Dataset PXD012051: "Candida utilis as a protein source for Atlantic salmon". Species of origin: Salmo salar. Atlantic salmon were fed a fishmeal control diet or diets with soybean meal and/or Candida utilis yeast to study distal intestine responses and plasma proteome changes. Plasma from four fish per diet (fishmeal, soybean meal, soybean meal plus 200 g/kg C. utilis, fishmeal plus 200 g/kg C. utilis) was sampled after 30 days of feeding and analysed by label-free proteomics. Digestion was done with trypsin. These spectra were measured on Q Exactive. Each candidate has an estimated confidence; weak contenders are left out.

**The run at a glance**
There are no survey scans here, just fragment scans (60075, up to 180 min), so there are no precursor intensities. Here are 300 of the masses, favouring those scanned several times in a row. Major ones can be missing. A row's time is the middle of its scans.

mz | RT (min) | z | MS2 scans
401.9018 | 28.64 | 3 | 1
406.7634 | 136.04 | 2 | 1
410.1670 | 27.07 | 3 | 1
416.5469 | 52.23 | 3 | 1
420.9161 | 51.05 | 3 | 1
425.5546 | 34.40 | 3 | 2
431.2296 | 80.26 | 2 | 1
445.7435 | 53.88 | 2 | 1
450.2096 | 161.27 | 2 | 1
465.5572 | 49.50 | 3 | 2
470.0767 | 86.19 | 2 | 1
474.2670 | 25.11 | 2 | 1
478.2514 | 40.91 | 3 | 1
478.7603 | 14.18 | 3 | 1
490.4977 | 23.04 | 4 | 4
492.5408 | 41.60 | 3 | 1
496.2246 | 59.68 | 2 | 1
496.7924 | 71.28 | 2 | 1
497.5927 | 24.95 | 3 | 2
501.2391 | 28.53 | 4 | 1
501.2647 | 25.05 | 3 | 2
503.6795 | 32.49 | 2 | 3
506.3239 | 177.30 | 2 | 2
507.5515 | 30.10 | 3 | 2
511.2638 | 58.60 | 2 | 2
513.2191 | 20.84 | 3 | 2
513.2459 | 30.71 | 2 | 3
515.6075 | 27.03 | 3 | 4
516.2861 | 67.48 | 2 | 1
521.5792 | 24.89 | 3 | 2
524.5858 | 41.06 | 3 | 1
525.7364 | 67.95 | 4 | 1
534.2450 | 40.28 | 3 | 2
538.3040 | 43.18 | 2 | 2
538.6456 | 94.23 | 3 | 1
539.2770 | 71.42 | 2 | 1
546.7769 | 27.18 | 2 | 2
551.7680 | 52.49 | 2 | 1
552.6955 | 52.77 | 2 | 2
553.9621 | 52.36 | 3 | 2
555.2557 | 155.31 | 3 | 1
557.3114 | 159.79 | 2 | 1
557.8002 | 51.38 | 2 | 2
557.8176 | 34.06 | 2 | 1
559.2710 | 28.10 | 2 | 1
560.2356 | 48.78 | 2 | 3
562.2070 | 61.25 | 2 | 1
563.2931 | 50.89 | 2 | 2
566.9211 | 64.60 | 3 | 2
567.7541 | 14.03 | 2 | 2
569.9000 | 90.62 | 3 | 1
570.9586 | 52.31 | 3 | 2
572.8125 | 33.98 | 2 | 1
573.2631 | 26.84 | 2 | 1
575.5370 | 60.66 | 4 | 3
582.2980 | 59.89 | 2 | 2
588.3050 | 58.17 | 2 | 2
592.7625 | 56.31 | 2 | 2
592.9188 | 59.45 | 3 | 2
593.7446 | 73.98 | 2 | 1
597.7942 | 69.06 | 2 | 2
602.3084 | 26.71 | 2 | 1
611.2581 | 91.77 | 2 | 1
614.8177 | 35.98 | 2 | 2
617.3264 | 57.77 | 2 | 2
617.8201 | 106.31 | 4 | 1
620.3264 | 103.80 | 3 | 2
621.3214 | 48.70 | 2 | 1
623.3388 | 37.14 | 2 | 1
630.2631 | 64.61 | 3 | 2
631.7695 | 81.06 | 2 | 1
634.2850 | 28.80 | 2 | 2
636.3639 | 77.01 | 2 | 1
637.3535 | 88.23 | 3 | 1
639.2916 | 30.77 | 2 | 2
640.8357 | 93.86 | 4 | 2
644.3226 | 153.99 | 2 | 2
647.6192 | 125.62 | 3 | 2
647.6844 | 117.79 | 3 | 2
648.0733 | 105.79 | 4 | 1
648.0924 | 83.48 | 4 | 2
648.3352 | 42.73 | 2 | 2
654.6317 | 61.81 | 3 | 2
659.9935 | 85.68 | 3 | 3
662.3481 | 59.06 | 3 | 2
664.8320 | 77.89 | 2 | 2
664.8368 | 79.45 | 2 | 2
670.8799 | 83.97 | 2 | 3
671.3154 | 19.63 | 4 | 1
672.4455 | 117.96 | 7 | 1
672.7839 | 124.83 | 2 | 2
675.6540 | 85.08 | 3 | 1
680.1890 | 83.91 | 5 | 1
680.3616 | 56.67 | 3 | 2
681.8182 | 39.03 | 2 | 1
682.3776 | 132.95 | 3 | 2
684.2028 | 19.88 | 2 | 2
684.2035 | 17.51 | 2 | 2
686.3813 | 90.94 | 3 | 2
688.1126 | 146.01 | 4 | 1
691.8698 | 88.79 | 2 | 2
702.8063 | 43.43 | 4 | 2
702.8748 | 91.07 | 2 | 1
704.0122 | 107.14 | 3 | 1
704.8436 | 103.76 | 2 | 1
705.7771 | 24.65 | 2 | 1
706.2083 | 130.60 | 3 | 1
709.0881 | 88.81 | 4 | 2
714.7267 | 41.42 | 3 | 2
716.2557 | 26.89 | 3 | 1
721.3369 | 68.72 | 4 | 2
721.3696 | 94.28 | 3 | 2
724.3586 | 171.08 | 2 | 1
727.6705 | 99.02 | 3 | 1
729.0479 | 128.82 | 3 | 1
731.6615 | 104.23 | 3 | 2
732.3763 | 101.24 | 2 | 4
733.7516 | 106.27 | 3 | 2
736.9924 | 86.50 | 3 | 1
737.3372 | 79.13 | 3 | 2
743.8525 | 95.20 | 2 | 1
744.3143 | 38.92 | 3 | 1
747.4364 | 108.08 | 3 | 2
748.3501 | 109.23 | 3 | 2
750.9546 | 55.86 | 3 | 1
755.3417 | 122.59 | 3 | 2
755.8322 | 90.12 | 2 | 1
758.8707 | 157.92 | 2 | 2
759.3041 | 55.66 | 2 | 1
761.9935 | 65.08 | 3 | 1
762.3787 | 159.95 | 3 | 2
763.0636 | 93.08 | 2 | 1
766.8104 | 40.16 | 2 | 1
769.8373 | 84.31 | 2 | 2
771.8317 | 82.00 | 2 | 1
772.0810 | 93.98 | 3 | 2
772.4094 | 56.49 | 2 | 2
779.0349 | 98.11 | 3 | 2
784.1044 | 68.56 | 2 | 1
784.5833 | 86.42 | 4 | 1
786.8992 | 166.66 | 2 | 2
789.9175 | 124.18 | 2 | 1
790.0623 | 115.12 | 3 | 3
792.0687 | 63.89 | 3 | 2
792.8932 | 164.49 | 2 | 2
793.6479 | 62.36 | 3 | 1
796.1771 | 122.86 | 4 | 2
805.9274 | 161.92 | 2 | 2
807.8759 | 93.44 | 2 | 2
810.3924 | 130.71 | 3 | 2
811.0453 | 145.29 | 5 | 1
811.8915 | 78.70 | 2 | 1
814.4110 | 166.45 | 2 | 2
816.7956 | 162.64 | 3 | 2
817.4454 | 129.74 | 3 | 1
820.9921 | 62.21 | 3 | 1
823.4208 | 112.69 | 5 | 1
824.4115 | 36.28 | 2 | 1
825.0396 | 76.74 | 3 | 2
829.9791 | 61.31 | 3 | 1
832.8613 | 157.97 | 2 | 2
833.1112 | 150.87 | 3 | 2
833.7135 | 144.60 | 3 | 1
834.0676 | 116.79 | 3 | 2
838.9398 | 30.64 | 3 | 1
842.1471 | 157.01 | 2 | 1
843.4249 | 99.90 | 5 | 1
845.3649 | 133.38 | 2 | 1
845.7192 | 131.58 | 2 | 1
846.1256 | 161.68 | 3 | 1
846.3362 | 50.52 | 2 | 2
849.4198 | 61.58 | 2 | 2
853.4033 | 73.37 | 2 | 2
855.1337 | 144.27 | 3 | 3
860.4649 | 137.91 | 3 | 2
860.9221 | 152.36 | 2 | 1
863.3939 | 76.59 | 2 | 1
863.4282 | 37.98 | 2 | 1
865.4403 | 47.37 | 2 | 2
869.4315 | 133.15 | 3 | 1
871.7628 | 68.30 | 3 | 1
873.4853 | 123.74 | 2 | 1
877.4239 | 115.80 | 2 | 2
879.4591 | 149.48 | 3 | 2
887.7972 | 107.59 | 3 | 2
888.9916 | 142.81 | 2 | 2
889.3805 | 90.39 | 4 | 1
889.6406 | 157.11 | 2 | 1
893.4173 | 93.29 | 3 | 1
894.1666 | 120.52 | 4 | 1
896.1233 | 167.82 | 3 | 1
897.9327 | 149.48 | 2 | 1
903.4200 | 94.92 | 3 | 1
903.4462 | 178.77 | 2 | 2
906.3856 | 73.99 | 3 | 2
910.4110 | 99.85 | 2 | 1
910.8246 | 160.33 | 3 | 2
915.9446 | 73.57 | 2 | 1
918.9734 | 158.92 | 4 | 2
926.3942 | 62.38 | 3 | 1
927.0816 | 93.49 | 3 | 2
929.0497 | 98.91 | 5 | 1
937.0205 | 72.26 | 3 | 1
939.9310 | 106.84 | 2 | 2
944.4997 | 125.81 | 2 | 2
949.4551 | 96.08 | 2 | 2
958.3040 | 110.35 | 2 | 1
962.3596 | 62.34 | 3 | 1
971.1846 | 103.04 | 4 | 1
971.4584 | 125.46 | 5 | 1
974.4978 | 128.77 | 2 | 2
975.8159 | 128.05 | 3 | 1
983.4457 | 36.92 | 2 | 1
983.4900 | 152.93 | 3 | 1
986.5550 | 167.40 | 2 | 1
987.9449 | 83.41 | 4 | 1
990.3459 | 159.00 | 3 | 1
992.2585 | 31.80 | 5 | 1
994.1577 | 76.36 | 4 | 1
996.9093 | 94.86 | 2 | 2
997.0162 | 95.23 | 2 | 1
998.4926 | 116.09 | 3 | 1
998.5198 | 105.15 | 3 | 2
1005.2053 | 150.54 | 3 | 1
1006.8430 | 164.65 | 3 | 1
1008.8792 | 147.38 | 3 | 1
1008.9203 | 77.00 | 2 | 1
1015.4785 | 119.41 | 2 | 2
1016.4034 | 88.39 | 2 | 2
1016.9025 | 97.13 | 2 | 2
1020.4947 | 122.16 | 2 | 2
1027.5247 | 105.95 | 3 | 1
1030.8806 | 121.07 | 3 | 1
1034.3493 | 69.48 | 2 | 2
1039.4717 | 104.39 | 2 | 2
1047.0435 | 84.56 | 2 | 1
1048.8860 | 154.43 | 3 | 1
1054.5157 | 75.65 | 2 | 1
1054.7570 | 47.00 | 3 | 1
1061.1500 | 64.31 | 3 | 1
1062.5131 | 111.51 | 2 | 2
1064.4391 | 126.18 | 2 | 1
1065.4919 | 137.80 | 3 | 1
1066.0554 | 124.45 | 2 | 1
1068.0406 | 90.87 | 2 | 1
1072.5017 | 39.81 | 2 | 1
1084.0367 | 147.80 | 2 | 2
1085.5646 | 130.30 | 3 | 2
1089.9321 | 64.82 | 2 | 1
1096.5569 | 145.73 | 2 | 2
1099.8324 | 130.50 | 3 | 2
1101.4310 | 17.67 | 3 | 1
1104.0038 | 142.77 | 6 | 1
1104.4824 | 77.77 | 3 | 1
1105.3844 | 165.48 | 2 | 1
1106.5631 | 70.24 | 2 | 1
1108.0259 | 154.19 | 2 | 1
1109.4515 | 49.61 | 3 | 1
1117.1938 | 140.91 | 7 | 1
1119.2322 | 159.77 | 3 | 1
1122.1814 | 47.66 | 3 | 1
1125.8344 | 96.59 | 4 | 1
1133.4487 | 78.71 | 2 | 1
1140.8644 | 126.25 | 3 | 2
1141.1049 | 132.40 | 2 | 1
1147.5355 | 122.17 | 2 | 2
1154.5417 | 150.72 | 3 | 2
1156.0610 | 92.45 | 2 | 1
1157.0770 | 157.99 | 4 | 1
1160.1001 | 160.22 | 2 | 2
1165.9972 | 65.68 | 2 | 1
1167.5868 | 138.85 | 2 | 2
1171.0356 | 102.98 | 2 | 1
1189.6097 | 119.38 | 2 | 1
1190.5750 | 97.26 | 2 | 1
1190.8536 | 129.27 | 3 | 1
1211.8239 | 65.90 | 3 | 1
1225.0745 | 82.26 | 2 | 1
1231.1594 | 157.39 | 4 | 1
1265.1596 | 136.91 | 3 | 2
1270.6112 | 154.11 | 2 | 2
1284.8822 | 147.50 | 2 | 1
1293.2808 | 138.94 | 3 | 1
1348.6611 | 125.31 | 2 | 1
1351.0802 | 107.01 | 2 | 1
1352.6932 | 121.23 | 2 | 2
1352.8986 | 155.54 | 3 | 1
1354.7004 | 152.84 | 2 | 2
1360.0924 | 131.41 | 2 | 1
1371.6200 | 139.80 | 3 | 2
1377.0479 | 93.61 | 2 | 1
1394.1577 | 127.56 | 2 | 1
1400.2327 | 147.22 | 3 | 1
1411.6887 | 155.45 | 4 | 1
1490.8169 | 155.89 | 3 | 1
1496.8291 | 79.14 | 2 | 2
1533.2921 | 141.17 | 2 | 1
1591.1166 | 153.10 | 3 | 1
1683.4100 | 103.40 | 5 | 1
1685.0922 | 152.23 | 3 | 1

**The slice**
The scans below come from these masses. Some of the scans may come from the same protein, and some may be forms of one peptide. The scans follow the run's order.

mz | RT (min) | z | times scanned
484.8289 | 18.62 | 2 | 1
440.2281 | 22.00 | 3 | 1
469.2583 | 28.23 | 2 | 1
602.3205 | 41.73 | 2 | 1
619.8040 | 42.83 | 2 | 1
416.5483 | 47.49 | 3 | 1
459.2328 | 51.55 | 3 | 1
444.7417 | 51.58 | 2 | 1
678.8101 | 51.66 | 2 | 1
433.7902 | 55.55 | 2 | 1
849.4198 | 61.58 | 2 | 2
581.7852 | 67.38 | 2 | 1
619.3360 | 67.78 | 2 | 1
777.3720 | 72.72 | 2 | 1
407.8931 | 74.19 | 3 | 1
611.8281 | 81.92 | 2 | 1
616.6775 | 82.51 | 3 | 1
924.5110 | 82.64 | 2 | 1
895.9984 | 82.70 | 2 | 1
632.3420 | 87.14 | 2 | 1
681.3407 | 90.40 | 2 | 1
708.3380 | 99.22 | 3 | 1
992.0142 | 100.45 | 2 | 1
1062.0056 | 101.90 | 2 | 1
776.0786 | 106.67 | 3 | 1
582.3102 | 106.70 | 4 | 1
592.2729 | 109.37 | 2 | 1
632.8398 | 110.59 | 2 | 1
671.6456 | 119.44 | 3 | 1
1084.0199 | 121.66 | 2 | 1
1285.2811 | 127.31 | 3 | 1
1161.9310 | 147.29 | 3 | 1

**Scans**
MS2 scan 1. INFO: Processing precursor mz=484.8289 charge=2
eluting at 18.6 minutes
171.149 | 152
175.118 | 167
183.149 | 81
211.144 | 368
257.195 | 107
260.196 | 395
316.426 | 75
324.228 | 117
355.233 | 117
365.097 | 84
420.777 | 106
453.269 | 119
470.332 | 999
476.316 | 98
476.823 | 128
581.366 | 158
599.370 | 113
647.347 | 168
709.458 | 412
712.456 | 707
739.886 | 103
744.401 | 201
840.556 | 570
Fragment ions: 260.196 -> y2, 470.332 -> y4, 599.370 -> y5, 712.456 -> y6, 840.556 -> y7, 420.777 -> y7++, 257.195 -> b2, 709.458 -> b6, 355.233 -> b6++, 581.366 -> y5-H2O, 476.316 -> precursor-NH3++, 183.149 -> internal PL-CO, 211.144 -> internal PL, 324.228 -> internal PLI, 453.269 -> internal LEPL
Likeliest peptide: KKLEPLIK 0.99
Source protein: Apolipoprotein A-I isoform X1 (LOC100136573, A0A1S3NQ06)

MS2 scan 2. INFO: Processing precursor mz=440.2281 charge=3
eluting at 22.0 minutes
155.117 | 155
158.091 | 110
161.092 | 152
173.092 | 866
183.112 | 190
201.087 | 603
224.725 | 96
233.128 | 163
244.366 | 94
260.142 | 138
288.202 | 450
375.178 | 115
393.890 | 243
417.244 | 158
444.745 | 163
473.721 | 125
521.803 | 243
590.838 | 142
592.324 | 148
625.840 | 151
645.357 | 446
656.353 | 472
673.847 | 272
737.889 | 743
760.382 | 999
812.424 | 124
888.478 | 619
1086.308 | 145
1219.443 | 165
Fragment ions: 288.202 -> y2, 417.244 -> y3, 645.357 -> y5, 760.382 -> y6, 888.478 -> y7, 444.745 -> y7++, 201.087 -> b2, 158.091 -> y1-NH3, 173.092 -> a2, 260.142 -> internal MK
Likeliest peptide: AEVMKDVEELR 0.99
Source protein: Apolipoprotein A-I isoform X1 (LOC100136573, A0A1S3NQ06)

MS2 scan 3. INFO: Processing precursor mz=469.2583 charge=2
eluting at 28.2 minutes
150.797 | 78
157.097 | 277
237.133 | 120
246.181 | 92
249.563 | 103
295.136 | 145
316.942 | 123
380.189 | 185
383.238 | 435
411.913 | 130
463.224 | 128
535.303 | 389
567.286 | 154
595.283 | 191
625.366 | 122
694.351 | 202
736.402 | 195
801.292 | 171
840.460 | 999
Fragment ions: 246.181 -> y2, 383.238 -> y3, 625.366 -> y5, 840.460 -> y7, 736.402 -> y6-NH3, 295.136 -> b3-H2O, 157.097 -> a2, 237.133 -> internal HV
Likeliest peptide: PSQLEHVK 0.99
Source protein: Apolipoprotein A-I isoform X1 (LOC100136573, A0A1S3NQ06)

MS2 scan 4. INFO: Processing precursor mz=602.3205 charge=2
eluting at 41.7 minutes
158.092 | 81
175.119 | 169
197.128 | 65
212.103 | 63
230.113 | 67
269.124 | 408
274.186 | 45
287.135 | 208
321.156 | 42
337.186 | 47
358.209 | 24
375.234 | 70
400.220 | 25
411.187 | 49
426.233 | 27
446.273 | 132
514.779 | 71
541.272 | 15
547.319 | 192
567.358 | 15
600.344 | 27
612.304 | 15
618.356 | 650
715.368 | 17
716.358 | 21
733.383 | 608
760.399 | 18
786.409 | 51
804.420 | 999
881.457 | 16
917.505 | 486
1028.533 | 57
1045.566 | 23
Fragment ions: 175.119 -> y1, 274.186 -> y2, 375.234 -> y3, 446.273 -> y4, 547.319 -> y5, 618.356 -> y6, 733.383 -> y7, 804.420 -> y8, 917.505 -> y9, 1045.566 -> y10, 287.135 -> b3, 400.220 -> b4, 158.092 -> y1-NH3, 358.209 -> y3-NH3, 600.344 -> y6-H2O, 715.368 -> y7-H2O, 716.358 -> y7-NH3, 786.409 -> y8-H2O, 1028.533 -> y10-NH3, 269.124 -> b3-H2O, 212.103 -> internal TQ-H2O, 230.113 -> internal TQ
Likeliest peptide: GTQLADATATVR 0.99
Source protein: Apolipoprotein A-I isoform X1 (LOC100136573, A0A1S3NQ06)

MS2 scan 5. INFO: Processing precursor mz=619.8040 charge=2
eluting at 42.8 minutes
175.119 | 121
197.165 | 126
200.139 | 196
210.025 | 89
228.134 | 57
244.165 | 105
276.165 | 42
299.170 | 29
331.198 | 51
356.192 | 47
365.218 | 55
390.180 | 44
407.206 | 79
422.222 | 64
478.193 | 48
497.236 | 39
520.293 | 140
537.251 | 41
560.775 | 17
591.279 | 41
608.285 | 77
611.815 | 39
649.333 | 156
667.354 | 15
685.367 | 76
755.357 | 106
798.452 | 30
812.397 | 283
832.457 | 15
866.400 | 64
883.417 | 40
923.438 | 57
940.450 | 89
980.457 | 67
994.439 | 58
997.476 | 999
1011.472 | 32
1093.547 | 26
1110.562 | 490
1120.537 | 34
Fragment ions: 422.222 -> y4, 537.251 -> y5, 608.285 -> y6, 755.357 -> y7, 883.417 -> y8, 1011.472 -> y9, 228.134 -> b2, 356.192 -> b3, 994.439 -> y9-NH3, 497.236 -> y9-H2O++, 200.139 -> a2
Likeliest peptide: NLQQFADSTSK 0.99
Source protein: Apolipoprotein A-I isoform X1 (LOC100136573, A0A1S3NQ06)

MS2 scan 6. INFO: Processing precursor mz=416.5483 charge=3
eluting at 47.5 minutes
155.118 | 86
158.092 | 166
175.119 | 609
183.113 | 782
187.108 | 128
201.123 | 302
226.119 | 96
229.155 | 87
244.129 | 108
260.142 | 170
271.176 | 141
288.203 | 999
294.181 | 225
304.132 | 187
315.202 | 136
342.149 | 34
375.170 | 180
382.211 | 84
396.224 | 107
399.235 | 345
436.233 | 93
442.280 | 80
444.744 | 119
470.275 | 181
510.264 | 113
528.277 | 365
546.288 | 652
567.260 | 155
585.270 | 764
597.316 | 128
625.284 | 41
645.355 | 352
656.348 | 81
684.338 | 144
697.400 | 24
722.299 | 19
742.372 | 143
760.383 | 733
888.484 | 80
Relative to scan 2, this peptide measures about 71.04 Da lighter. Shared peaks include scan 2's y2, y5, y6, y7 and y7++.
Fragment ions: 175.119 -> y1, 288.203 -> y2, 546.288 -> y4, 645.355 -> y5, 760.383 -> y6, 888.484 -> y7, 444.744 -> y7++, 510.264 -> y8++, 158.092 -> y1-NH3, 271.176 -> y2-NH3, 399.235 -> y3-H2O, 528.277 -> y4-H2O, 742.372 -> y6-H2O, 436.233 -> y7-NH3++, 342.149 -> b3-H2O, 585.270 -> b5-H2O, 684.338 -> b6-H2O, 201.123 -> a2, 244.129 -> internal KD, 260.142 -> internal MK, 375.170 -> internal MKD
Likeliest peptide: EVMKDVEELR 0.99
Source protein: Apolipoprotein A-I isoform X1 (LOC100136573, A0A1S3NQ06)

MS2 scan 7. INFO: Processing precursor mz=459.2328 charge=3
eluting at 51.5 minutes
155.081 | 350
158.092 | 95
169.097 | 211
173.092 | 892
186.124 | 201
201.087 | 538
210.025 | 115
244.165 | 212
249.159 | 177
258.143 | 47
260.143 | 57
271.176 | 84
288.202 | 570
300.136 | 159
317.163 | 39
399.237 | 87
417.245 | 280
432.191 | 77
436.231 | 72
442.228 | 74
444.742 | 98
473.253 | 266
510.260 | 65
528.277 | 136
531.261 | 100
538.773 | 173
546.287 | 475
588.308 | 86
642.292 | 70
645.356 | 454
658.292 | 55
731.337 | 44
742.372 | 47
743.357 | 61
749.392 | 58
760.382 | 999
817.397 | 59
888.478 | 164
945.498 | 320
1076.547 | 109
Relative to scan 2, this peptide measures about 57.01 Da heavier. Recurring here: scan 2's b2, y2, y3, y5 and y6. Shifted by that mass, divided by the ion's charge: scan 2's y7 to 945.498, y7++ to 473.253.
Fragment ions: 288.202 -> y2, 417.245 -> y3, 546.287 -> y4, 645.356 -> y5, 760.382 -> y6, 945.498 -> y7, 473.253 -> y7++, 1076.547 -> y8, 538.773 -> y8++, 588.308 -> y9++, 201.087 -> b2, 731.337 -> b6, 158.092 -> y1-NH3, 271.176 -> y2-NH3, 399.237 -> y3-H2O, 528.277 -> y4-H2O, 742.372 -> y6-H2O, 743.357 -> y6-NH3, 173.092 -> a2, 317.163 -> internal MK(cam), 432.191 -> internal MK(cam)D, 531.261 -> internal VMK(cam)D
Likeliest peptide: AEVMK(cam)DVEELR 0.75
Source protein: Apolipoprotein A-I isoform X1 (LOC100136573, A0A1S3NQ06), if the peptide is right

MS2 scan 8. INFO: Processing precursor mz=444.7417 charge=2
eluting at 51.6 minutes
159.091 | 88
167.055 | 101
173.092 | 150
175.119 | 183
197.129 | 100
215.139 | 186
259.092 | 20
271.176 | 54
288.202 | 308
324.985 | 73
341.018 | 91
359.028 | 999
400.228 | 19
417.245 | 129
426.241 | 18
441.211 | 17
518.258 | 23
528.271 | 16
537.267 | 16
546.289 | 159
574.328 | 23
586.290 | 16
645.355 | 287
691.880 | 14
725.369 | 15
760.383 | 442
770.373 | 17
Relative to scan 6, this peptide measures about 359.15 Da lighter. Shared peaks include that scan's y1, y2, y4, y5 and y6.
Fragment ions: 175.119 -> y1, 288.202 -> y2, 417.245 -> y3, 546.289 -> y4, 645.355 -> y5, 760.383 -> y6, 271.176 -> y2-NH3, 528.271 -> y4-H2O, 259.092 -> internal EE
Likeliest peptide: KDVEELR 0.99
Source protein: Apolipoprotein A-I isoform X1 (LOC100136573, A0A1S3NQ06)

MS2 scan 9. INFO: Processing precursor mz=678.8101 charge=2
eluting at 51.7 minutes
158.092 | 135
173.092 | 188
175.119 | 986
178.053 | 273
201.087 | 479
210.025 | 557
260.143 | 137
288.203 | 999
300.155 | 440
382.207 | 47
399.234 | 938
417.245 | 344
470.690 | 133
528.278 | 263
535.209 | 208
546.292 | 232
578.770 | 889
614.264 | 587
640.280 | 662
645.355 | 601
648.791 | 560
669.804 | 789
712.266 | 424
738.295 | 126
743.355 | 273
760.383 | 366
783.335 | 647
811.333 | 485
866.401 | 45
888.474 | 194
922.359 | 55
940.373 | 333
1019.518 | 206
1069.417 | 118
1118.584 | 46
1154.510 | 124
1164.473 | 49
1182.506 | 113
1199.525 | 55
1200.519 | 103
Relative to scan 2, the neutral mass is about 37.94 Da heavier. Recurring here: scan 2's y2, y3, y5, y6 and y7.
Fragment ions: 175.119 -> y1, 288.203 -> y2, 417.245 -> y3, 546.292 -> y4, 645.355 -> y5, 760.383 -> y6, 888.474 -> y7, 1019.518 -> y8, 1118.584 -> y9, 712.266 -> b6, 811.333 -> b7, 940.373 -> b8, 470.690 -> b8++, 1069.417 -> b9, 535.209 -> b9++, 1182.506 -> b10, 158.092 -> y1-NH3, 399.234 -> y3-H2O, 528.278 -> y4-H2O, 743.355 -> y6-NH3, 922.359 -> b8-H2O, 783.335 -> a7, 1154.510 -> a10, 669.804 -> precursor-H2O++, 260.143 -> internal MK
Likeliest peptide: AEVMKDVEELR with a calcium ion in place of two protons (+37.947 Da) (unlocalised) 0.90
Source protein: Apolipoprotein A-I isoform X1 (LOC100136573, A0A1S3NQ06)

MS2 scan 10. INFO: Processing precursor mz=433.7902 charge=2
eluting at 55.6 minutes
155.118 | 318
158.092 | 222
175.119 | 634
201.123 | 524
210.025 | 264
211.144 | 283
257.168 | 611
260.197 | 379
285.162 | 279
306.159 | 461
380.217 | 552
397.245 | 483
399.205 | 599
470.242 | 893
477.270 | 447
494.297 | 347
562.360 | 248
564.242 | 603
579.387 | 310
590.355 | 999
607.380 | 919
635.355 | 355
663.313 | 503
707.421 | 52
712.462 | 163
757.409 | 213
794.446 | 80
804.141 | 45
Against scan 1, this peptide measures about 102.08 Da lighter. The peaks in common include that scan's y2 and y6. Shifted by that mass: that scan's b2 to 155.118 (b1 here), b6 to 607.380 (b5 here).
Fragment ions: 260.197 -> y2, 712.462 -> y6, 155.118 -> b1, 397.245 -> b3, 494.297 -> b4, 607.380 -> b5, 380.217 -> b3-NH3, 477.270 -> b4-NH3, 590.355 -> b5-NH3, 579.387 -> a5
Likeliest peptide: (+26)-KLEPLIK 0.85
Source protein: Apolipoprotein A-I isoform X1 (LOC100136573, A0A1S3NQ06)

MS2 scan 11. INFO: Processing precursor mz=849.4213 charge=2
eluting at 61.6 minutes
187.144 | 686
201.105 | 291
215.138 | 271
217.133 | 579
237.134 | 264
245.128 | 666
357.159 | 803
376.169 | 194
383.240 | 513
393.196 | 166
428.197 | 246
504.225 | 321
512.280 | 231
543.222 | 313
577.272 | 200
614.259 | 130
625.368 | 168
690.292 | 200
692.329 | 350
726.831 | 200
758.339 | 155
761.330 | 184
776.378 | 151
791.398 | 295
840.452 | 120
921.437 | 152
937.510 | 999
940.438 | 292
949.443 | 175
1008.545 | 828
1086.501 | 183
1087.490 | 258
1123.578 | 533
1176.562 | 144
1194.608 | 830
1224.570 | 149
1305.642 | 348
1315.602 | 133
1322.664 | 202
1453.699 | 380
Compared with scan 3, the neutral mass is about 760.33 Da heavier. Shared peaks include scan 3's y3, y5 and y7.
Fragment ions: 383.240 -> y3, 512.280 -> y4, 625.368 -> y5, 840.452 -> y7, 937.510 -> y8, 1008.545 -> y9, 1123.578 -> y10, 1194.608 -> y11, 1322.664 -> y12, 1453.699 -> y13, 245.128 -> b2, 376.169 -> b3, 504.225 -> b4, 690.292 -> b6, 761.330 -> b7, 1315.602 -> b12, 726.831 -> b13++, 776.378 -> b14++, 1305.642 -> y12-NH3, 217.133 -> a2, 237.134 -> internal HV, 357.159 -> internal PMQ, 428.197 -> internal PMQA, 543.222 -> internal PMQAD, 614.259 -> internal PMQADA
Likeliest peptide: FPMQADAPSQLEHVK 0.99
Source protein: Apolipoprotein A-I isoform X1 (LOC100136573, A0A1S3NQ06)

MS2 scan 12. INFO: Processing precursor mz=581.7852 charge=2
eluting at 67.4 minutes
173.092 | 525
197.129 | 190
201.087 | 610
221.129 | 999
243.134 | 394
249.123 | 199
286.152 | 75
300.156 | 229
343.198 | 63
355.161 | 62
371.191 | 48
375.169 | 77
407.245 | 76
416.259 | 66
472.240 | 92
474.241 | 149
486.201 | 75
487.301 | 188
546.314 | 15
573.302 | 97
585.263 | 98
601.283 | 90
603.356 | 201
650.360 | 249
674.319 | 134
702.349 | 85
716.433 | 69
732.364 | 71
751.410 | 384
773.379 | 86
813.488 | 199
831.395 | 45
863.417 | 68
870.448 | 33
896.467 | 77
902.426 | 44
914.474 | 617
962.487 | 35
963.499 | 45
Fragment ions: 863.417 -> y7, 962.487 -> y8, 201.087 -> b2, 300.156 -> b3, 674.319 -> b6, 773.379 -> b7, 902.426 -> b8, 243.134 -> y2-H2O, 173.092 -> a2, 343.198 -> internal KDV, 375.169 -> internal MKD, 472.240 -> internal KDVE, 474.241 -> internal VMKD
Likeliest peptide: AEVMKDVEEL 0.99
Source protein: Apolipoprotein A-I isoform X1 (LOC100136573, A0A1S3NQ06)

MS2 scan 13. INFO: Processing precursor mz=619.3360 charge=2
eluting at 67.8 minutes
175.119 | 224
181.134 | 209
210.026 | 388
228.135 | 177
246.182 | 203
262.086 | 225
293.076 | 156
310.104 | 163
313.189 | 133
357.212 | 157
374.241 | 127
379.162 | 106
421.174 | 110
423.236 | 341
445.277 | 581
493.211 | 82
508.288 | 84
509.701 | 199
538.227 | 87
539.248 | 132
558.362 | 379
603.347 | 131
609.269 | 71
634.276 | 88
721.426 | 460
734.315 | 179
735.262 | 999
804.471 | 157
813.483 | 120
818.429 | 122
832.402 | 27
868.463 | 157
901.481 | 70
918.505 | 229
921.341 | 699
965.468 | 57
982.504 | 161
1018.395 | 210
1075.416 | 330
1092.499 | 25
Fragment ions: 246.182 -> y2, 374.241 -> y3, 445.277 -> y4, 558.362 -> y5, 721.426 -> y6, 868.463 -> y7, 982.504 -> y8, 357.212 -> y3-NH3, 918.505 -> y8-CH4SO, 313.189 -> internal IAQ
Likeliest peptide: AALNM(ox)YIAQVK 0.99
Source protein: Apolipoprotein A-I isoform X1 (LOC100136573, A0A1S3NQ06)

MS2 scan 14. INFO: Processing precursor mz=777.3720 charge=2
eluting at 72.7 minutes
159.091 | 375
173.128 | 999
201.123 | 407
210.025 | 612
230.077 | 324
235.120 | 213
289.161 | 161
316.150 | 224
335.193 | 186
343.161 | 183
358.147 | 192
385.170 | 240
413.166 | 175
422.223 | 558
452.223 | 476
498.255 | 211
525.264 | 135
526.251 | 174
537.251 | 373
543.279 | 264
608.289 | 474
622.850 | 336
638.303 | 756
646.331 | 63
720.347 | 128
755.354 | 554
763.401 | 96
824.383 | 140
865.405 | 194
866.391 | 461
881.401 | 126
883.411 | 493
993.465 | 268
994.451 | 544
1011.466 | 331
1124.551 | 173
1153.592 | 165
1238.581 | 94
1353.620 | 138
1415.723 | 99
Against scan 5, this peptide measures about 315.14 Da heavier. Recurring here: scan 5's y4, y5, y6, y7, y8 and y9. Moved by the same mass: scan 5's b2 to 543.279 (b5 here).
Fragment ions: 335.193 -> y3, 422.223 -> y4, 537.251 -> y5, 608.289 -> y6, 755.354 -> y7, 883.411 -> y8, 1011.466 -> y9, 1124.551 -> y10, 1238.581 -> y11, 1353.620 -> y12, 201.123 -> b2, 316.150 -> b3, 543.279 -> b5, 865.405 -> y8-H2O, 866.391 -> y8-NH3, 993.465 -> y9-H2O, 994.451 -> y9-NH3, 413.166 -> b4-NH3, 525.264 -> b5-H2O, 526.251 -> b5-NH3, 173.128 -> a2, 230.077 -> internal DN, 343.161 -> internal LDN
Likeliest peptide: SLDNLQQFADSTSK 0.99
Source protein: Apolipoprotein A-I isoform X1 (LOC100136573, A0A1S3NQ06)

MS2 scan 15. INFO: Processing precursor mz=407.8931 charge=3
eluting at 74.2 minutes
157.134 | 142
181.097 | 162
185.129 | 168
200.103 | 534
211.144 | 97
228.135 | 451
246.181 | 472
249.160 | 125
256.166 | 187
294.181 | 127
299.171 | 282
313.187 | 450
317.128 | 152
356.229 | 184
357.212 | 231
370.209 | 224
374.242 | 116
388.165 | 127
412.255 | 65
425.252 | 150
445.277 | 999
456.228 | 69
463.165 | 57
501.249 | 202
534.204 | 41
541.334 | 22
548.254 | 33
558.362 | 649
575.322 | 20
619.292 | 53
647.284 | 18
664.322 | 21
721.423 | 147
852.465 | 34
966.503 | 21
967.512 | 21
Compared with scan 13, the neutral mass is about 16.00 Da lighter. The peaks in common include scan 13's y2, y3, y4, y5 and y6. Shifted by that mass: that scan's y7 to 852.465, y8 to 966.503.
Fragment ions: 246.181 -> y2, 374.242 -> y3, 445.277 -> y4, 558.362 -> y5, 721.423 -> y6, 852.465 -> y7, 966.503 -> y8, 256.166 -> b3, 370.209 -> b4, 501.249 -> b5, 356.229 -> y3-H2O, 357.212 -> y3-NH3, 541.334 -> y5-NH3, 647.284 -> b6-NH3, 157.134 -> internal AL-CO, 185.129 -> internal AL, 200.103 -> internal AQ, 228.135 -> internal LN, 299.171 -> internal ALN, 313.187 -> internal IAQ, 412.255 -> internal IAQV, 967.512 -> y8 iso1
Likeliest peptide: AALNMYIAQVK 0.99
Source protein: Apolipoprotein A-I isoform X1 (LOC100136573, A0A1S3NQ06)

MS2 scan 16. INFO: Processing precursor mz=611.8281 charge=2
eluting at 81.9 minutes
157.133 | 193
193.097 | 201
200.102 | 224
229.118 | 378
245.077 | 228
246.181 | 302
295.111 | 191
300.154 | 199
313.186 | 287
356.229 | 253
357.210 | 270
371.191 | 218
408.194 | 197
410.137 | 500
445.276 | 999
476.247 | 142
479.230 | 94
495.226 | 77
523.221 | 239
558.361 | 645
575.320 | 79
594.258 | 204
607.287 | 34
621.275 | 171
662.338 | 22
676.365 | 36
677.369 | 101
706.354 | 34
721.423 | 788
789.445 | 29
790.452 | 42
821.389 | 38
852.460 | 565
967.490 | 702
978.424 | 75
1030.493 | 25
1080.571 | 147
Against scan 15, the neutral mass is about 0.98 Da heavier. The peaks in common include scan 15's y2, y4, y5, y6 and y7. Moved by the same mass: that scan's b4 to 371.191, y8 to 967.490.
Fragment ions: 246.181 -> y2, 445.276 -> y4, 558.361 -> y5, 721.423 -> y6, 852.460 -> y7, 967.490 -> y8, 1080.571 -> y9, 371.191 -> b4, 356.229 -> y3-H2O, 357.210 -> y3-NH3, 200.102 -> internal AQ, 229.118 -> internal LN(deam), 295.111 -> internal MY, 300.154 -> internal ALN(deam), 313.186 -> internal IAQ, 408.194 -> internal MYI, 410.137 -> internal N(deam)MY, 476.247 -> internal YIAQ, 479.230 -> internal MYIA, 523.221 -> internal LN(deam)MY
Likeliest peptide: AALN(deam)MYIAQVK 0.99
Source protein: Apolipoprotein A-I isoform X1 (LOC100136573, A0A1S3NQ06)

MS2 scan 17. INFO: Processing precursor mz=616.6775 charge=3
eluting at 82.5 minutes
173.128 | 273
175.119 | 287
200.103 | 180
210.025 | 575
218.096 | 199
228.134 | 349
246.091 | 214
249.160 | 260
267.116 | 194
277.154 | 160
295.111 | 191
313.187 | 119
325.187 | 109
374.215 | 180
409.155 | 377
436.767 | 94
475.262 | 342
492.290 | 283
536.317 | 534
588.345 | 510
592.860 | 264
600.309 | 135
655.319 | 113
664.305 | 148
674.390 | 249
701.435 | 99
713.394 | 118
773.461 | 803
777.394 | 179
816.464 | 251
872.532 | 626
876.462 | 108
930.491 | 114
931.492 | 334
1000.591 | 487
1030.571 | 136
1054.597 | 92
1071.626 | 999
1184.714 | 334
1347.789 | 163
Against scan 15, this peptide measures about 626.35 Da heavier. Shifted by that mass: scan 15's y2 to 872.532 (y7 here), y3 to 1000.591 (y8 here), y4 to 1071.626 (y9 here), y5 to 1184.714 (y10 here).
Fragment ions: 175.119 -> y1, 374.215 -> y3, 475.262 -> y4, 588.345 -> y5, 773.461 -> y6, 872.532 -> y7, 436.767 -> y7++, 1000.591 -> y8, 1071.626 -> y9, 536.317 -> y9++, 1184.714 -> y10, 592.860 -> y10++, 674.390 -> y11++, 664.305 -> b6, 777.394 -> b7, 492.290 -> y8-NH3++, 1054.597 -> y9-NH3, 200.103 -> internal AQ, 218.096 -> internal NM-CO, 228.134 -> internal LN, 246.091 -> internal NM, 249.160 -> internal YI-CO, 267.116 -> internal MY-CO, 277.154 -> internal YI, 295.111 -> internal MY, 313.187 -> internal IAQ, 409.155 -> internal NMY
Likeliest peptide: AALNMYIAQVK(cam)LTAQR 0.90
Source protein: Apolipoprotein A-I isoform X1 (LOC100136573, A0A1S3NQ06)

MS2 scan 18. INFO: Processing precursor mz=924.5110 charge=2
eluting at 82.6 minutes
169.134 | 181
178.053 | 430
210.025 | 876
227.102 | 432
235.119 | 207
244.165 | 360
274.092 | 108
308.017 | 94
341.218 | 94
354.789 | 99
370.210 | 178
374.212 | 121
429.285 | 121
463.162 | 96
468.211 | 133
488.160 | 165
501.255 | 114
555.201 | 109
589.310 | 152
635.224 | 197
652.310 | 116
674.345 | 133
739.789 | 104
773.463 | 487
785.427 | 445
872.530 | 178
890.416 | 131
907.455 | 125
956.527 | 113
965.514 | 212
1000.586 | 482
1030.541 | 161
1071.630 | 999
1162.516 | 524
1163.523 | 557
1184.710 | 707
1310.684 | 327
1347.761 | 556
Same neutral mass as scan 17, in a different charge state and at about the same time. Recurring here: scan 17's y3, y6, y7, y8, y9 and y10.
Fragment ions: 374.212 -> y3, 773.463 -> y6, 872.530 -> y7, 1000.586 -> y8, 1071.630 -> y9, 1184.710 -> y10, 1347.761 -> y11, 370.210 -> b4, 501.255 -> b5
Likeliest peptide: AALNMYIAQVK(cam)LTAQR 0.70
Source protein: Apolipoprotein A-I isoform X1 (LOC100136573, A0A1S3NQ06), if the peptide is right

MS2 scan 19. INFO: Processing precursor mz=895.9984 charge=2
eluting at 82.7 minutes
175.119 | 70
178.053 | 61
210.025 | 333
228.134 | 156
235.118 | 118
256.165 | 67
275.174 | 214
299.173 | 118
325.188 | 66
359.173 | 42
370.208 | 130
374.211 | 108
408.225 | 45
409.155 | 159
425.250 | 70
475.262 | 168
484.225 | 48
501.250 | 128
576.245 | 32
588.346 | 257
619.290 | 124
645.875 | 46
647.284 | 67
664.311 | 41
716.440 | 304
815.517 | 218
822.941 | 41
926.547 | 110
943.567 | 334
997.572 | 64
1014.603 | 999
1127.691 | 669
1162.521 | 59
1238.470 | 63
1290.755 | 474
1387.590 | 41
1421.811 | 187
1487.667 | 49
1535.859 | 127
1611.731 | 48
Against scan 17, this peptide measures about 57.03 Da lighter. Shared peaks include that scan's b6, y1, y3, y4 and y5. Shifted by that mass: scan 17's y6 to 716.440, y7 to 815.517, y8 to 943.567, y9 to 1014.603, y10 to 1127.691.
Fragment ions: 175.119 -> y1, 374.211 -> y3, 475.262 -> y4, 588.346 -> y5, 716.440 -> y6, 815.517 -> y7, 943.567 -> y8, 1014.603 -> y9, 1127.691 -> y10, 1290.755 -> y11, 645.875 -> y11++, 1421.811 -> y12, 256.165 -> b3, 370.208 -> b4, 501.250 -> b5, 664.311 -> b6, 926.547 -> y8-NH3, 997.572 -> y9-NH3, 484.225 -> b5-NH3, 647.284 -> b6-NH3, 228.134 -> internal LN, 299.173 -> internal ALN, 359.173 -> internal LNM, 409.155 -> internal NMY
Likeliest peptide: AALNMYIAQVKLTAQR 0.99
Source protein: Apolipoprotein A-I isoform X1 (LOC100136573, A0A1S3NQ06)

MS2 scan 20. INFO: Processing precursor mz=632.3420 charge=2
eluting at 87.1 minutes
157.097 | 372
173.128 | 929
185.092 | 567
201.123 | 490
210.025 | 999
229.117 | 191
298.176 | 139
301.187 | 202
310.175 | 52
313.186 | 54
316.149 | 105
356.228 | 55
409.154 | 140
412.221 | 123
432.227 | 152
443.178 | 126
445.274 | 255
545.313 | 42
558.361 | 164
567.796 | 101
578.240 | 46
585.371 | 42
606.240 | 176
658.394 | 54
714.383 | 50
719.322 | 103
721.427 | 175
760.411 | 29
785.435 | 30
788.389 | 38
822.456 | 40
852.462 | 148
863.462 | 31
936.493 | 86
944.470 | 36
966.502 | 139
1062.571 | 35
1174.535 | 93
Against scan 15, this peptide measures about 42.01 Da heavier. Recurring here: that scan's y4, y5, y6, y7 and y8. Moved by the same mass: scan 15's b3 to 298.176, b4 to 412.221.
Fragment ions: 445.274 -> y4, 558.361 -> y5, 721.427 -> y6, 852.462 -> y7, 966.502 -> y8, 185.092 -> b2, 298.176 -> b3, 412.221 -> b4, 356.228 -> y3-H2O, 1062.571 -> y9-NH3, 157.097 -> a2, 313.186 -> internal IAQ, 409.154 -> internal NMY
Likeliest peptide: (ac)-AALNMYIAQVK 0.90
Source protein: Apolipoprotein A-I isoform X1 (LOC100136573, A0A1S3NQ06)

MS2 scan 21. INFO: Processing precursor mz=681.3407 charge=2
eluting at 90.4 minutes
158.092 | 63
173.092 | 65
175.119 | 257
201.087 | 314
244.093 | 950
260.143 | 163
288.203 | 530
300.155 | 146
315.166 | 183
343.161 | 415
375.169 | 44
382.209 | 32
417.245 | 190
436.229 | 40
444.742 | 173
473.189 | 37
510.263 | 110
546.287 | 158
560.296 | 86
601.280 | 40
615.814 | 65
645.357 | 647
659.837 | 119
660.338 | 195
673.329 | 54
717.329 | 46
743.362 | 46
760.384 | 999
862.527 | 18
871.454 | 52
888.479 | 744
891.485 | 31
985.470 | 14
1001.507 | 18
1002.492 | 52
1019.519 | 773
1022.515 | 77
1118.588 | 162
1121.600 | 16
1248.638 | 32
Against scan 2, this peptide measures about 43.00 Da heavier. Recurring here: scan 2's y2, y3, y5, y6, y7 and y7++. Moved by the same mass: scan 2's b2 to 244.093.
Fragment ions: 175.119 -> y1, 288.203 -> y2, 417.245 -> y3, 546.287 -> y4, 645.357 -> y5, 760.384 -> y6, 888.479 -> y7, 444.742 -> y7++, 1019.519 -> y8, 510.263 -> y8++, 1118.588 -> y9, 244.093 -> b2, 343.161 -> b3, 717.329 -> b6, 158.092 -> y1-NH3, 743.362 -> y6-NH3, 871.454 -> y7-NH3, 436.229 -> y7-NH3++, 1001.507 -> y8-H2O, 1002.492 -> y8-NH3, 315.166 -> a3, 260.143 -> internal MK, 375.169 -> internal MKD, 473.189 -> internal DVEE
Likeliest peptide: (carb)-AEVMKDVEELR 0.90
Source protein: Apolipoprotein A-I isoform X1 (LOC100136573, A0A1S3NQ06)

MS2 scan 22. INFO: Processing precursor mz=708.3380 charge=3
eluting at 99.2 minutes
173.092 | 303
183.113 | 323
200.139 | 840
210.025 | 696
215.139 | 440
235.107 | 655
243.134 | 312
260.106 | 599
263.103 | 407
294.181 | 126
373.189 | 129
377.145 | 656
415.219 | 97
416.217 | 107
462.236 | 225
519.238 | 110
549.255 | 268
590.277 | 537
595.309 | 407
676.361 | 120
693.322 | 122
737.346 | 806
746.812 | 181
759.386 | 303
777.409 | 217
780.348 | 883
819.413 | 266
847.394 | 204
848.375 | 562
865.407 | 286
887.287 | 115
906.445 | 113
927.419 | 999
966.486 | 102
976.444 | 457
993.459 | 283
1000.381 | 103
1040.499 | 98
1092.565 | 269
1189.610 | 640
Fragment ions: 519.238 -> y5, 590.277 -> y6, 737.346 -> y7, 865.407 -> y8, 993.459 -> y9, 260.106 -> b2, 373.189 -> b3, 847.394 -> y8-H2O, 848.375 -> y8-NH3, 976.444 -> y9-NH3
Likeliest peptide: MQLSQSLDNLQQFAD(-h2o)STSK 0.25; or MQLSQSLDNLQQFADST(-h2o)SK 0.05
Source protein: Apolipoprotein A-I isoform X1 (LOC100136573, A0A1S3NQ06), if the peptide is right

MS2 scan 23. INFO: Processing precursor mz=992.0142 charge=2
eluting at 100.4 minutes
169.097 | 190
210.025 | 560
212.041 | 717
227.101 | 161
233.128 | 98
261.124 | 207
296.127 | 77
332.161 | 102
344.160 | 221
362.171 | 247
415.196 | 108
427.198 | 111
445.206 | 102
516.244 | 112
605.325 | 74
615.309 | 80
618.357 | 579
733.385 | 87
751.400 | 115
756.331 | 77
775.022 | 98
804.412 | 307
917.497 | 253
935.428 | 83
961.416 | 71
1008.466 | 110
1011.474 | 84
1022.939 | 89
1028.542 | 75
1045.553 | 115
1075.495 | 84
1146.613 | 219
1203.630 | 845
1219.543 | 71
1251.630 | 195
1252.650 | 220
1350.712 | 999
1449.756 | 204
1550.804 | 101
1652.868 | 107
Against scan 4, this peptide measures about 779.39 Da heavier. The peaks in common include scan 4's y6, y7, y8, y9 and y10.
Fragment ions: 618.357 -> y6, 733.385 -> y7, 804.412 -> y8, 917.497 -> y9, 1045.553 -> y10, 1146.613 -> y11, 1203.630 -> y12, 1350.712 -> y13, 1449.756 -> y14, 1550.804 -> y15, 169.097 -> b2, 332.161 -> b3, 1028.542 -> y10-NH3, 415.196 -> b4-H2O, 516.244 -> b5-H2O, 615.309 -> b6-H2O, 233.128 -> internal PY-CO, 261.124 -> internal PY, 344.160 -> internal PYT-H2O, 362.171 -> internal PYT
Likeliest peptide: APYTTVFGTQLADATATVR 0.99
Source protein: Apolipoprotein A-I isoform X1 (LOC100136573, A0A1S3NQ06)

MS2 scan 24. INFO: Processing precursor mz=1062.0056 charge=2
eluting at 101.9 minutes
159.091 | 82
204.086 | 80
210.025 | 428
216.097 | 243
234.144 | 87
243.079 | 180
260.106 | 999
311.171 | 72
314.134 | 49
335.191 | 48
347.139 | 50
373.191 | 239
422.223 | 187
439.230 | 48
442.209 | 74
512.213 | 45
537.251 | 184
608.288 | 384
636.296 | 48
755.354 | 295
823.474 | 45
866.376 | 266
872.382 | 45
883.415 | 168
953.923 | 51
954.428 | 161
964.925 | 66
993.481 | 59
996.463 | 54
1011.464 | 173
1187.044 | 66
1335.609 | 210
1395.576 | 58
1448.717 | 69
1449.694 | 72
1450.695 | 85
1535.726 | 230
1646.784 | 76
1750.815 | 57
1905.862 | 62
Relative to scan 14, this peptide measures about 569.27 Da heavier. Shared peaks include that scan's y3, y4, y5, y6, y7, y8 and y9.
Fragment ions: 234.144 -> y2, 335.191 -> y3, 422.223 -> y4, 537.251 -> y5, 608.288 -> y6, 755.354 -> y7, 883.415 -> y8, 1011.464 -> y9, 1335.609 -> y12, 1535.726 -> y14, 1750.815 -> y16, 260.106 -> b2, 373.191 -> b3, 866.376 -> y8-NH3, 243.079 -> b2-NH3, 442.209 -> b4-H2O, 216.097 -> internal SQ
Likeliest peptide: MQLSQSLD(-h2o)NLQQFADSTSK 0.85
Source protein: Apolipoprotein A-I isoform X1 (LOC100136573, A0A1S3NQ06)

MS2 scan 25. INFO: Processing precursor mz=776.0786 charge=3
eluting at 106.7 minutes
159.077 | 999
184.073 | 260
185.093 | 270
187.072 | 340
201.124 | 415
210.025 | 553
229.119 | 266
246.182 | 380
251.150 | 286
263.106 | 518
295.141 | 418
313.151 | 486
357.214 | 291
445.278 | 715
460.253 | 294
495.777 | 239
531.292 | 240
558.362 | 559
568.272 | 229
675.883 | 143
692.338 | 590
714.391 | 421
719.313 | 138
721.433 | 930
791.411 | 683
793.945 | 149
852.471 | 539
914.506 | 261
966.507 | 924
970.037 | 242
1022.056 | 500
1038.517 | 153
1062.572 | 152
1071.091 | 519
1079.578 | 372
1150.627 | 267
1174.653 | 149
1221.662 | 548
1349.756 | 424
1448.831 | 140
Relative to scan 15, this peptide measures about 1104.56 Da heavier. Recurring here: scan 15's y2, y4, y5, y6, y7 and y8.
Fragment ions: 246.182 -> y2, 445.278 -> y4, 558.362 -> y5, 721.433 -> y6, 852.471 -> y7, 966.507 -> y8, 1079.578 -> y9, 1150.627 -> y10, 1221.662 -> y11, 1349.756 -> y12, 1448.831 -> y13, 914.506 -> y16++, 1022.056 -> y18++, 187.072 -> b2, 357.214 -> y3-NH3, 1062.572 -> y9-NH3, 970.037 -> y17-NH3++, 159.077 -> a2, 185.093 -> internal PS, 295.141 -> internal PSQ-H2O, 313.151 -> internal PSQ, 692.338 -> internal PSQLEH
Likeliest peptide: DAPSQLEHVKAALNMYIAQVK 0.99
Source protein: Apolipoprotein A-I isoform X1 (LOC100136573, A0A1S3NQ06)

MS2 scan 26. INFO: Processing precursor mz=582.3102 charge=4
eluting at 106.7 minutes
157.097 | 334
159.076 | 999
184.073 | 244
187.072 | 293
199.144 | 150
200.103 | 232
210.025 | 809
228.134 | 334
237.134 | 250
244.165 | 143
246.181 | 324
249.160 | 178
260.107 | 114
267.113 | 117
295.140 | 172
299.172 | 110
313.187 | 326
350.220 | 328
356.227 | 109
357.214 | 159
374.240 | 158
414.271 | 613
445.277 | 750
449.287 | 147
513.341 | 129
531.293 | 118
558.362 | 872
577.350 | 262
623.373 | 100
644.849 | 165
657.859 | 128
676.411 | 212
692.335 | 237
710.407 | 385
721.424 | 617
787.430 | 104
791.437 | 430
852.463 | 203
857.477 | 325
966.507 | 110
Same neutral mass as scan 25, at another charge and at about the same time. Shared peaks include scan 25's b2, y2, y4, y5, y6, y7 and y8.
Fragment ions: 246.181 -> y2, 374.240 -> y3, 445.277 -> y4, 558.362 -> y5, 721.424 -> y6, 852.463 -> y7, 966.507 -> y8, 187.072 -> b2, 356.227 -> y3-H2O, 357.214 -> y3-NH3, 159.076 -> a2, 299.172 -> internal ALN, 313.187 -> internal IAQ, 692.335 -> internal PSQLEH
Likeliest peptide: DAPSQLEHVKAALNMYIAQVK 0.90
Source protein: Apolipoprotein A-I isoform X1 (LOC100136573, A0A1S3NQ06)

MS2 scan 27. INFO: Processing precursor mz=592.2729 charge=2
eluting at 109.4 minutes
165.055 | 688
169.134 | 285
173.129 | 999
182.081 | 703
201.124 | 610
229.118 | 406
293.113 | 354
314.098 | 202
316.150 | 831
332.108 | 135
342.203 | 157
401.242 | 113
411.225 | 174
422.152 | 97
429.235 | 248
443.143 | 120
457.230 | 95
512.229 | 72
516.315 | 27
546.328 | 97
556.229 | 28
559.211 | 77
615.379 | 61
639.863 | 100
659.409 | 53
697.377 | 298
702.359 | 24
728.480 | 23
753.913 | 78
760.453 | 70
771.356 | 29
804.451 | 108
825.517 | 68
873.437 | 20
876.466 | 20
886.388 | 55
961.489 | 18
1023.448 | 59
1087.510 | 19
Fragment ions: 182.081 -> y1, 201.124 -> b2, 316.150 -> b3, 429.235 -> b4, 293.113 -> y2-H2O, 411.225 -> b4-H2O, 173.129 -> a2, 401.242 -> a4, 229.118 -> internal ID, 314.098 -> internal DDT-H2O, 332.108 -> internal DDT, 342.203 -> internal IDL, 457.230 -> internal DLLD
Likeliest peptide: SIDLLDDTEY 0.99
Source protein: Apolipoprotein A-I isoform X1 (LOC100136573, A0A1S3NQ06)

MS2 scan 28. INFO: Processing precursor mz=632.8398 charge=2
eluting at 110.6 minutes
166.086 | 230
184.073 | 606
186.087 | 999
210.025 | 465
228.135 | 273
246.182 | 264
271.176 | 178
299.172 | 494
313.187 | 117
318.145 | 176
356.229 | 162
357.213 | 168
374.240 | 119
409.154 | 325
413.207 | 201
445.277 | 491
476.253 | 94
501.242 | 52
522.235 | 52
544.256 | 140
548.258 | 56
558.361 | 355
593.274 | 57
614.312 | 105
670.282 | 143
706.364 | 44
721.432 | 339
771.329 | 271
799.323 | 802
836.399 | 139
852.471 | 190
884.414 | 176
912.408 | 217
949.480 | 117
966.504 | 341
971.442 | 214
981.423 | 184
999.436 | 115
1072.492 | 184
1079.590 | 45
Against scan 15, the neutral mass is about 43.01 Da heavier. The peaks in common include scan 15's y2, y3, y4, y5, y6, y7 and y8. Shifted by that mass: scan 15's b3 to 299.172, b5 to 544.256.
Fragment ions: 246.182 -> y2, 374.240 -> y3, 445.277 -> y4, 558.361 -> y5, 721.432 -> y6, 852.471 -> y7, 966.504 -> y8, 1079.590 -> y9, 186.087 -> b2, 299.172 -> b3, 544.256 -> b5, 356.229 -> y3-H2O, 357.213 -> y3-NH3, 949.480 -> y8-NH3, 271.176 -> a3, 228.135 -> internal LN, 313.187 -> internal IAQ, 409.154 -> internal NMY, 476.253 -> internal YIAQ, 522.235 -> internal LNMY
Likeliest peptide: (carb)-AALNMYIAQVK 0.90
Source protein: Apolipoprotein A-I isoform X1 (LOC100136573, A0A1S3NQ06)

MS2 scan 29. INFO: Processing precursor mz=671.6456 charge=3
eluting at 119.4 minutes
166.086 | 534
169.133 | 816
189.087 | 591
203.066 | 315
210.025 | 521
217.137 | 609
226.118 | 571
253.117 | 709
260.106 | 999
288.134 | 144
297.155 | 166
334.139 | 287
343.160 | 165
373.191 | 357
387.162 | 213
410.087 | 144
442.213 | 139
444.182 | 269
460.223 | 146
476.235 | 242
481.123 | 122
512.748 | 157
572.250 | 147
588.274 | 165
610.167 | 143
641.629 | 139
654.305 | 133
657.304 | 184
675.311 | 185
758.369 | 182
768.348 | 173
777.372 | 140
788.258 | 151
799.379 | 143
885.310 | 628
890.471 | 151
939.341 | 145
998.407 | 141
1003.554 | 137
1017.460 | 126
Fragment ions: 260.106 -> b2, 373.191 -> b3, 460.223 -> b4, 588.274 -> b5, 675.311 -> b6, 1017.460 -> b9, 189.087 -> y2-H2O, 442.213 -> b4-H2O, 657.304 -> b6-H2O, 334.139 -> internal FAD, 343.160 -> internal LDN
Likeliest peptide: MQLSQSLDNLQQFADSTS 0.90
Source protein: Apolipoprotein A-I isoform X1 (LOC100136573, A0A1S3NQ06)

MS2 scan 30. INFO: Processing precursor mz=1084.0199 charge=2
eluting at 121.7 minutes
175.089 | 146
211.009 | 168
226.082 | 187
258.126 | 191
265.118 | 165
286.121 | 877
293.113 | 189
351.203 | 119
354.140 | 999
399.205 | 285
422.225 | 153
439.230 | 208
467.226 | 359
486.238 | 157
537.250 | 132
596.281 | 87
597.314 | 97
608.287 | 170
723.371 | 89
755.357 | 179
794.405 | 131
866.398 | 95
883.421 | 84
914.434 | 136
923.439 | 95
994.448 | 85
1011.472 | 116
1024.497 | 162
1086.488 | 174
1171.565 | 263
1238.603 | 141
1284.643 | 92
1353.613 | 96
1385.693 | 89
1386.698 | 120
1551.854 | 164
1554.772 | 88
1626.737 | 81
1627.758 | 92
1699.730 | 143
Against scan 24, the neutral mass is about 44.03 Da heavier. Recurring here: that scan's y4, y5, y6, y7, y8 and y9.
Fragment ions: 422.225 -> y4, 537.250 -> y5, 608.287 -> y6, 755.357 -> y7, 883.421 -> y8, 1011.472 -> y9, 1238.603 -> y11, 1353.613 -> y12, 286.121 -> b2, 399.205 -> b3, 486.238 -> b4, 866.398 -> y8-NH3, 994.448 -> y9-NH3, 596.281 -> b5-H2O, 258.126 -> a2
Likeliest peptide: (+26)-MQLSQSLDNLQQFADSTSK 0.90
Source protein: Apolipoprotein A-I isoform X1 (LOC100136573, A0A1S3NQ06)

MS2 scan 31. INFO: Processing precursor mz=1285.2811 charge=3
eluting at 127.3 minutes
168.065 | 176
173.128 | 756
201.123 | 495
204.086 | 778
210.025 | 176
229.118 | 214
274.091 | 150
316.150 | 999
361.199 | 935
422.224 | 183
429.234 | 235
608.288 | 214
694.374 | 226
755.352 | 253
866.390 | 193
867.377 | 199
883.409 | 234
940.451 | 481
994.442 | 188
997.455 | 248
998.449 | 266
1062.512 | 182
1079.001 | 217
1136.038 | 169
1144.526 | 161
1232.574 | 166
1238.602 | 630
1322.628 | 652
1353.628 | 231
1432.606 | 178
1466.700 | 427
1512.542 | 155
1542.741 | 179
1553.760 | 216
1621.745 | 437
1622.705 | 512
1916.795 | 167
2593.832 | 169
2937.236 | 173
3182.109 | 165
Compared with scan 14, this peptide measures about 2300.09 Da heavier. Shared peaks include that scan's b2, b3, y4, y6, y7, y8, y11 and y12.
Fragment ions: 422.224 -> y4, 608.288 -> y6, 755.352 -> y7, 883.409 -> y8, 1238.602 -> y11, 1353.628 -> y12, 1466.700 -> y13, 201.123 -> b2, 316.150 -> b3, 429.234 -> b4, 866.390 -> y8-NH3, 994.442 -> y9-NH3, 173.128 -> a2, 229.118 -> internal ID
Likeliest peptide: SIDLLDDTEYKEYKMQLSQSLDNLQQFADSTSK 0.90
Source protein: Apolipoprotein A-I isoform X1 (LOC100136573, A0A1S3NQ06)

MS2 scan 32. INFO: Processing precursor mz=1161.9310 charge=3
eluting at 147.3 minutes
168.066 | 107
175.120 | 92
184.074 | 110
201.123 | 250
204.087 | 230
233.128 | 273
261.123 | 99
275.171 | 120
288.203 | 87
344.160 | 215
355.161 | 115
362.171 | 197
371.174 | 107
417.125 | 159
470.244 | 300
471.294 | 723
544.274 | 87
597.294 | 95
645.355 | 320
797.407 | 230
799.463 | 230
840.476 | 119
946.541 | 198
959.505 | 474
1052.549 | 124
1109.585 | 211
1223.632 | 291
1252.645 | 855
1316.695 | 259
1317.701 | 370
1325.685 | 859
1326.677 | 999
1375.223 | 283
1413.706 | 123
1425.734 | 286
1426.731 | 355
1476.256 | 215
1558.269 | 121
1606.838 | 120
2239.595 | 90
Fragment ions: 175.120 -> y1, 288.203 -> y2, 645.355 -> y5, 959.505 -> y17++, 1223.632 -> y22++, 1325.685 -> y24++, 1375.223 -> y25++, 1425.734 -> y26++, 1476.256 -> y27++, 201.123 -> b2, 1109.585 -> b22-H2O++, 344.160 -> internal PYT-H2O, 362.171 -> internal PYT
Likeliest peptide: SLAPYTTVFGTQLADATATVRAEVMKDVEELR isolated at M+1 0.90
Source protein: Apolipoprotein A-I isoform X1 (LOC100136573, A0A1S3NQ06)

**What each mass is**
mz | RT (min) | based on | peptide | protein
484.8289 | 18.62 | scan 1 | KKLEPLIK | Apolipoprotein A-I isoform X1 (A0A1S3NQ06)
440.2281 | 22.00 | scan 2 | AEVMKDVEELR | Apolipoprotein A-I isoform X1 (A0A1S3NQ06)
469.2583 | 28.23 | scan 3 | PSQLEHVK | Apolipoprotein A-I isoform X1 (A0A1S3NQ06)
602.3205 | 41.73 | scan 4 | GTQLADATATVR | Apolipoprotein A-I isoform X1 (A0A1S3NQ06)
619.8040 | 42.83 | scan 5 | NLQQFADSTSK | Apolipoprotein A-I isoform X1 (A0A1S3NQ06)
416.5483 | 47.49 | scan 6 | EVMKDVEELR | Apolipoprotein A-I isoform X1 (A0A1S3NQ06)
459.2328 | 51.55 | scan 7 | AEVMK(cam)DVEELR (uncertain) | Apolipoprotein A-I isoform X1 (A0A1S3NQ06), if the peptide is right
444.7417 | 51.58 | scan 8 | KDVEELR | Apolipoprotein A-I isoform X1 (A0A1S3NQ06)
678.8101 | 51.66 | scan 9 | AEVMKDVEELR with a calcium ion in place of two protons (+37.947 Da) (unlocalised) | Apolipoprotein A-I isoform X1 (A0A1S3NQ06)
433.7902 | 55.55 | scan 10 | (+26)-KLEPLIK | Apolipoprotein A-I isoform X1 (A0A1S3NQ06)
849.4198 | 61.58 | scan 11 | FPMQADAPSQLEHVK | Apolipoprotein A-I isoform X1 (A0A1S3NQ06)
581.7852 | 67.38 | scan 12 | AEVMKDVEEL | Apolipoprotein A-I isoform X1 (A0A1S3NQ06)
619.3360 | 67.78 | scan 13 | AALNM(ox)YIAQVK | Apolipoprotein A-I isoform X1 (A0A1S3NQ06)
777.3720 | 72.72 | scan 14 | SLDNLQQFADSTSK | Apolipoprotein A-I isoform X1 (A0A1S3NQ06)
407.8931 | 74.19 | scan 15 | AALNMYIAQVK | Apolipoprotein A-I isoform X1 (A0A1S3NQ06)
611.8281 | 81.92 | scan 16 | AALN(deam)MYIAQVK | Apolipoprotein A-I isoform X1 (A0A1S3NQ06)
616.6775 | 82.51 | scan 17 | AALNMYIAQVK(cam)LTAQR | Apolipoprotein A-I isoform X1 (A0A1S3NQ06)
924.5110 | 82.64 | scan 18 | AALNMYIAQVK(cam)LTAQR (uncertain) | Apolipoprotein A-I isoform X1 (A0A1S3NQ06), if the peptide is right
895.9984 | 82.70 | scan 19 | AALNMYIAQVKLTAQR | Apolipoprotein A-I isoform X1 (A0A1S3NQ06)
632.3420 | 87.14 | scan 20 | (ac)-AALNMYIAQVK | Apolipoprotein A-I isoform X1 (A0A1S3NQ06)
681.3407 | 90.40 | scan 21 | (carb)-AEVMKDVEELR | Apolipoprotein A-I isoform X1 (A0A1S3NQ06)
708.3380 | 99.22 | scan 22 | MQLSQSLDNLQQFAD(-h2o)STSK (only a guess) | Apolipoprotein A-I isoform X1 (A0A1S3NQ06), if the peptide is right
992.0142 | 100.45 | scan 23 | APYTTVFGTQLADATATVR | Apolipoprotein A-I isoform X1 (A0A1S3NQ06)
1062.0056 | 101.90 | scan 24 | MQLSQSLD(-h2o)NLQQFADSTSK | Apolipoprotein A-I isoform X1 (A0A1S3NQ06)
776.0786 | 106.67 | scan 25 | DAPSQLEHVKAALNMYIAQVK | Apolipoprotein A-I isoform X1 (A0A1S3NQ06)
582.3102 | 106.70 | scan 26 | DAPSQLEHVKAALNMYIAQVK | Apolipoprotein A-I isoform X1 (A0A1S3NQ06)
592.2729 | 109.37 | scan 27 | SIDLLDDTEY | Apolipoprotein A-I isoform X1 (A0A1S3NQ06)
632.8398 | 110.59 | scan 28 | (carb)-AALNMYIAQVK | Apolipoprotein A-I isoform X1 (A0A1S3NQ06)
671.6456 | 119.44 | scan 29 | MQLSQSLDNLQQFADSTS | Apolipoprotein A-I isoform X1 (A0A1S3NQ06)
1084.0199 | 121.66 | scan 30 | (+26)-MQLSQSLDNLQQFADSTSK | Apolipoprotein A-I isoform X1 (A0A1S3NQ06)
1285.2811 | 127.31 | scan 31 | SIDLLDDTEYKEYKMQLSQSLDNLQQFADSTSK | Apolipoprotein A-I isoform X1 (A0A1S3NQ06)
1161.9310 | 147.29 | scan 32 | SLAPYTTVFGTQLADATATVRAEVMKDVEELR isolated at M+1 | Apolipoprotein A-I isoform X1 (A0A1S3NQ06)

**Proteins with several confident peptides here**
- Scans 1, 2, 3, 4, 5, 6, 8, 9, 10, 11, 12, 13, 14, 15, 16, 17, 19, 20, 21, 23, 24, 25, 26, 27, 28, 29, 30, 31 and 32: 20 peptides of Apolipoprotein A-I isoform X1 (LOC100136573, A0A1S3NQ06). These scans cover residues 19-114 and 137-144 of its 262 residues. Scans 7, 18 and 22 may belong here too.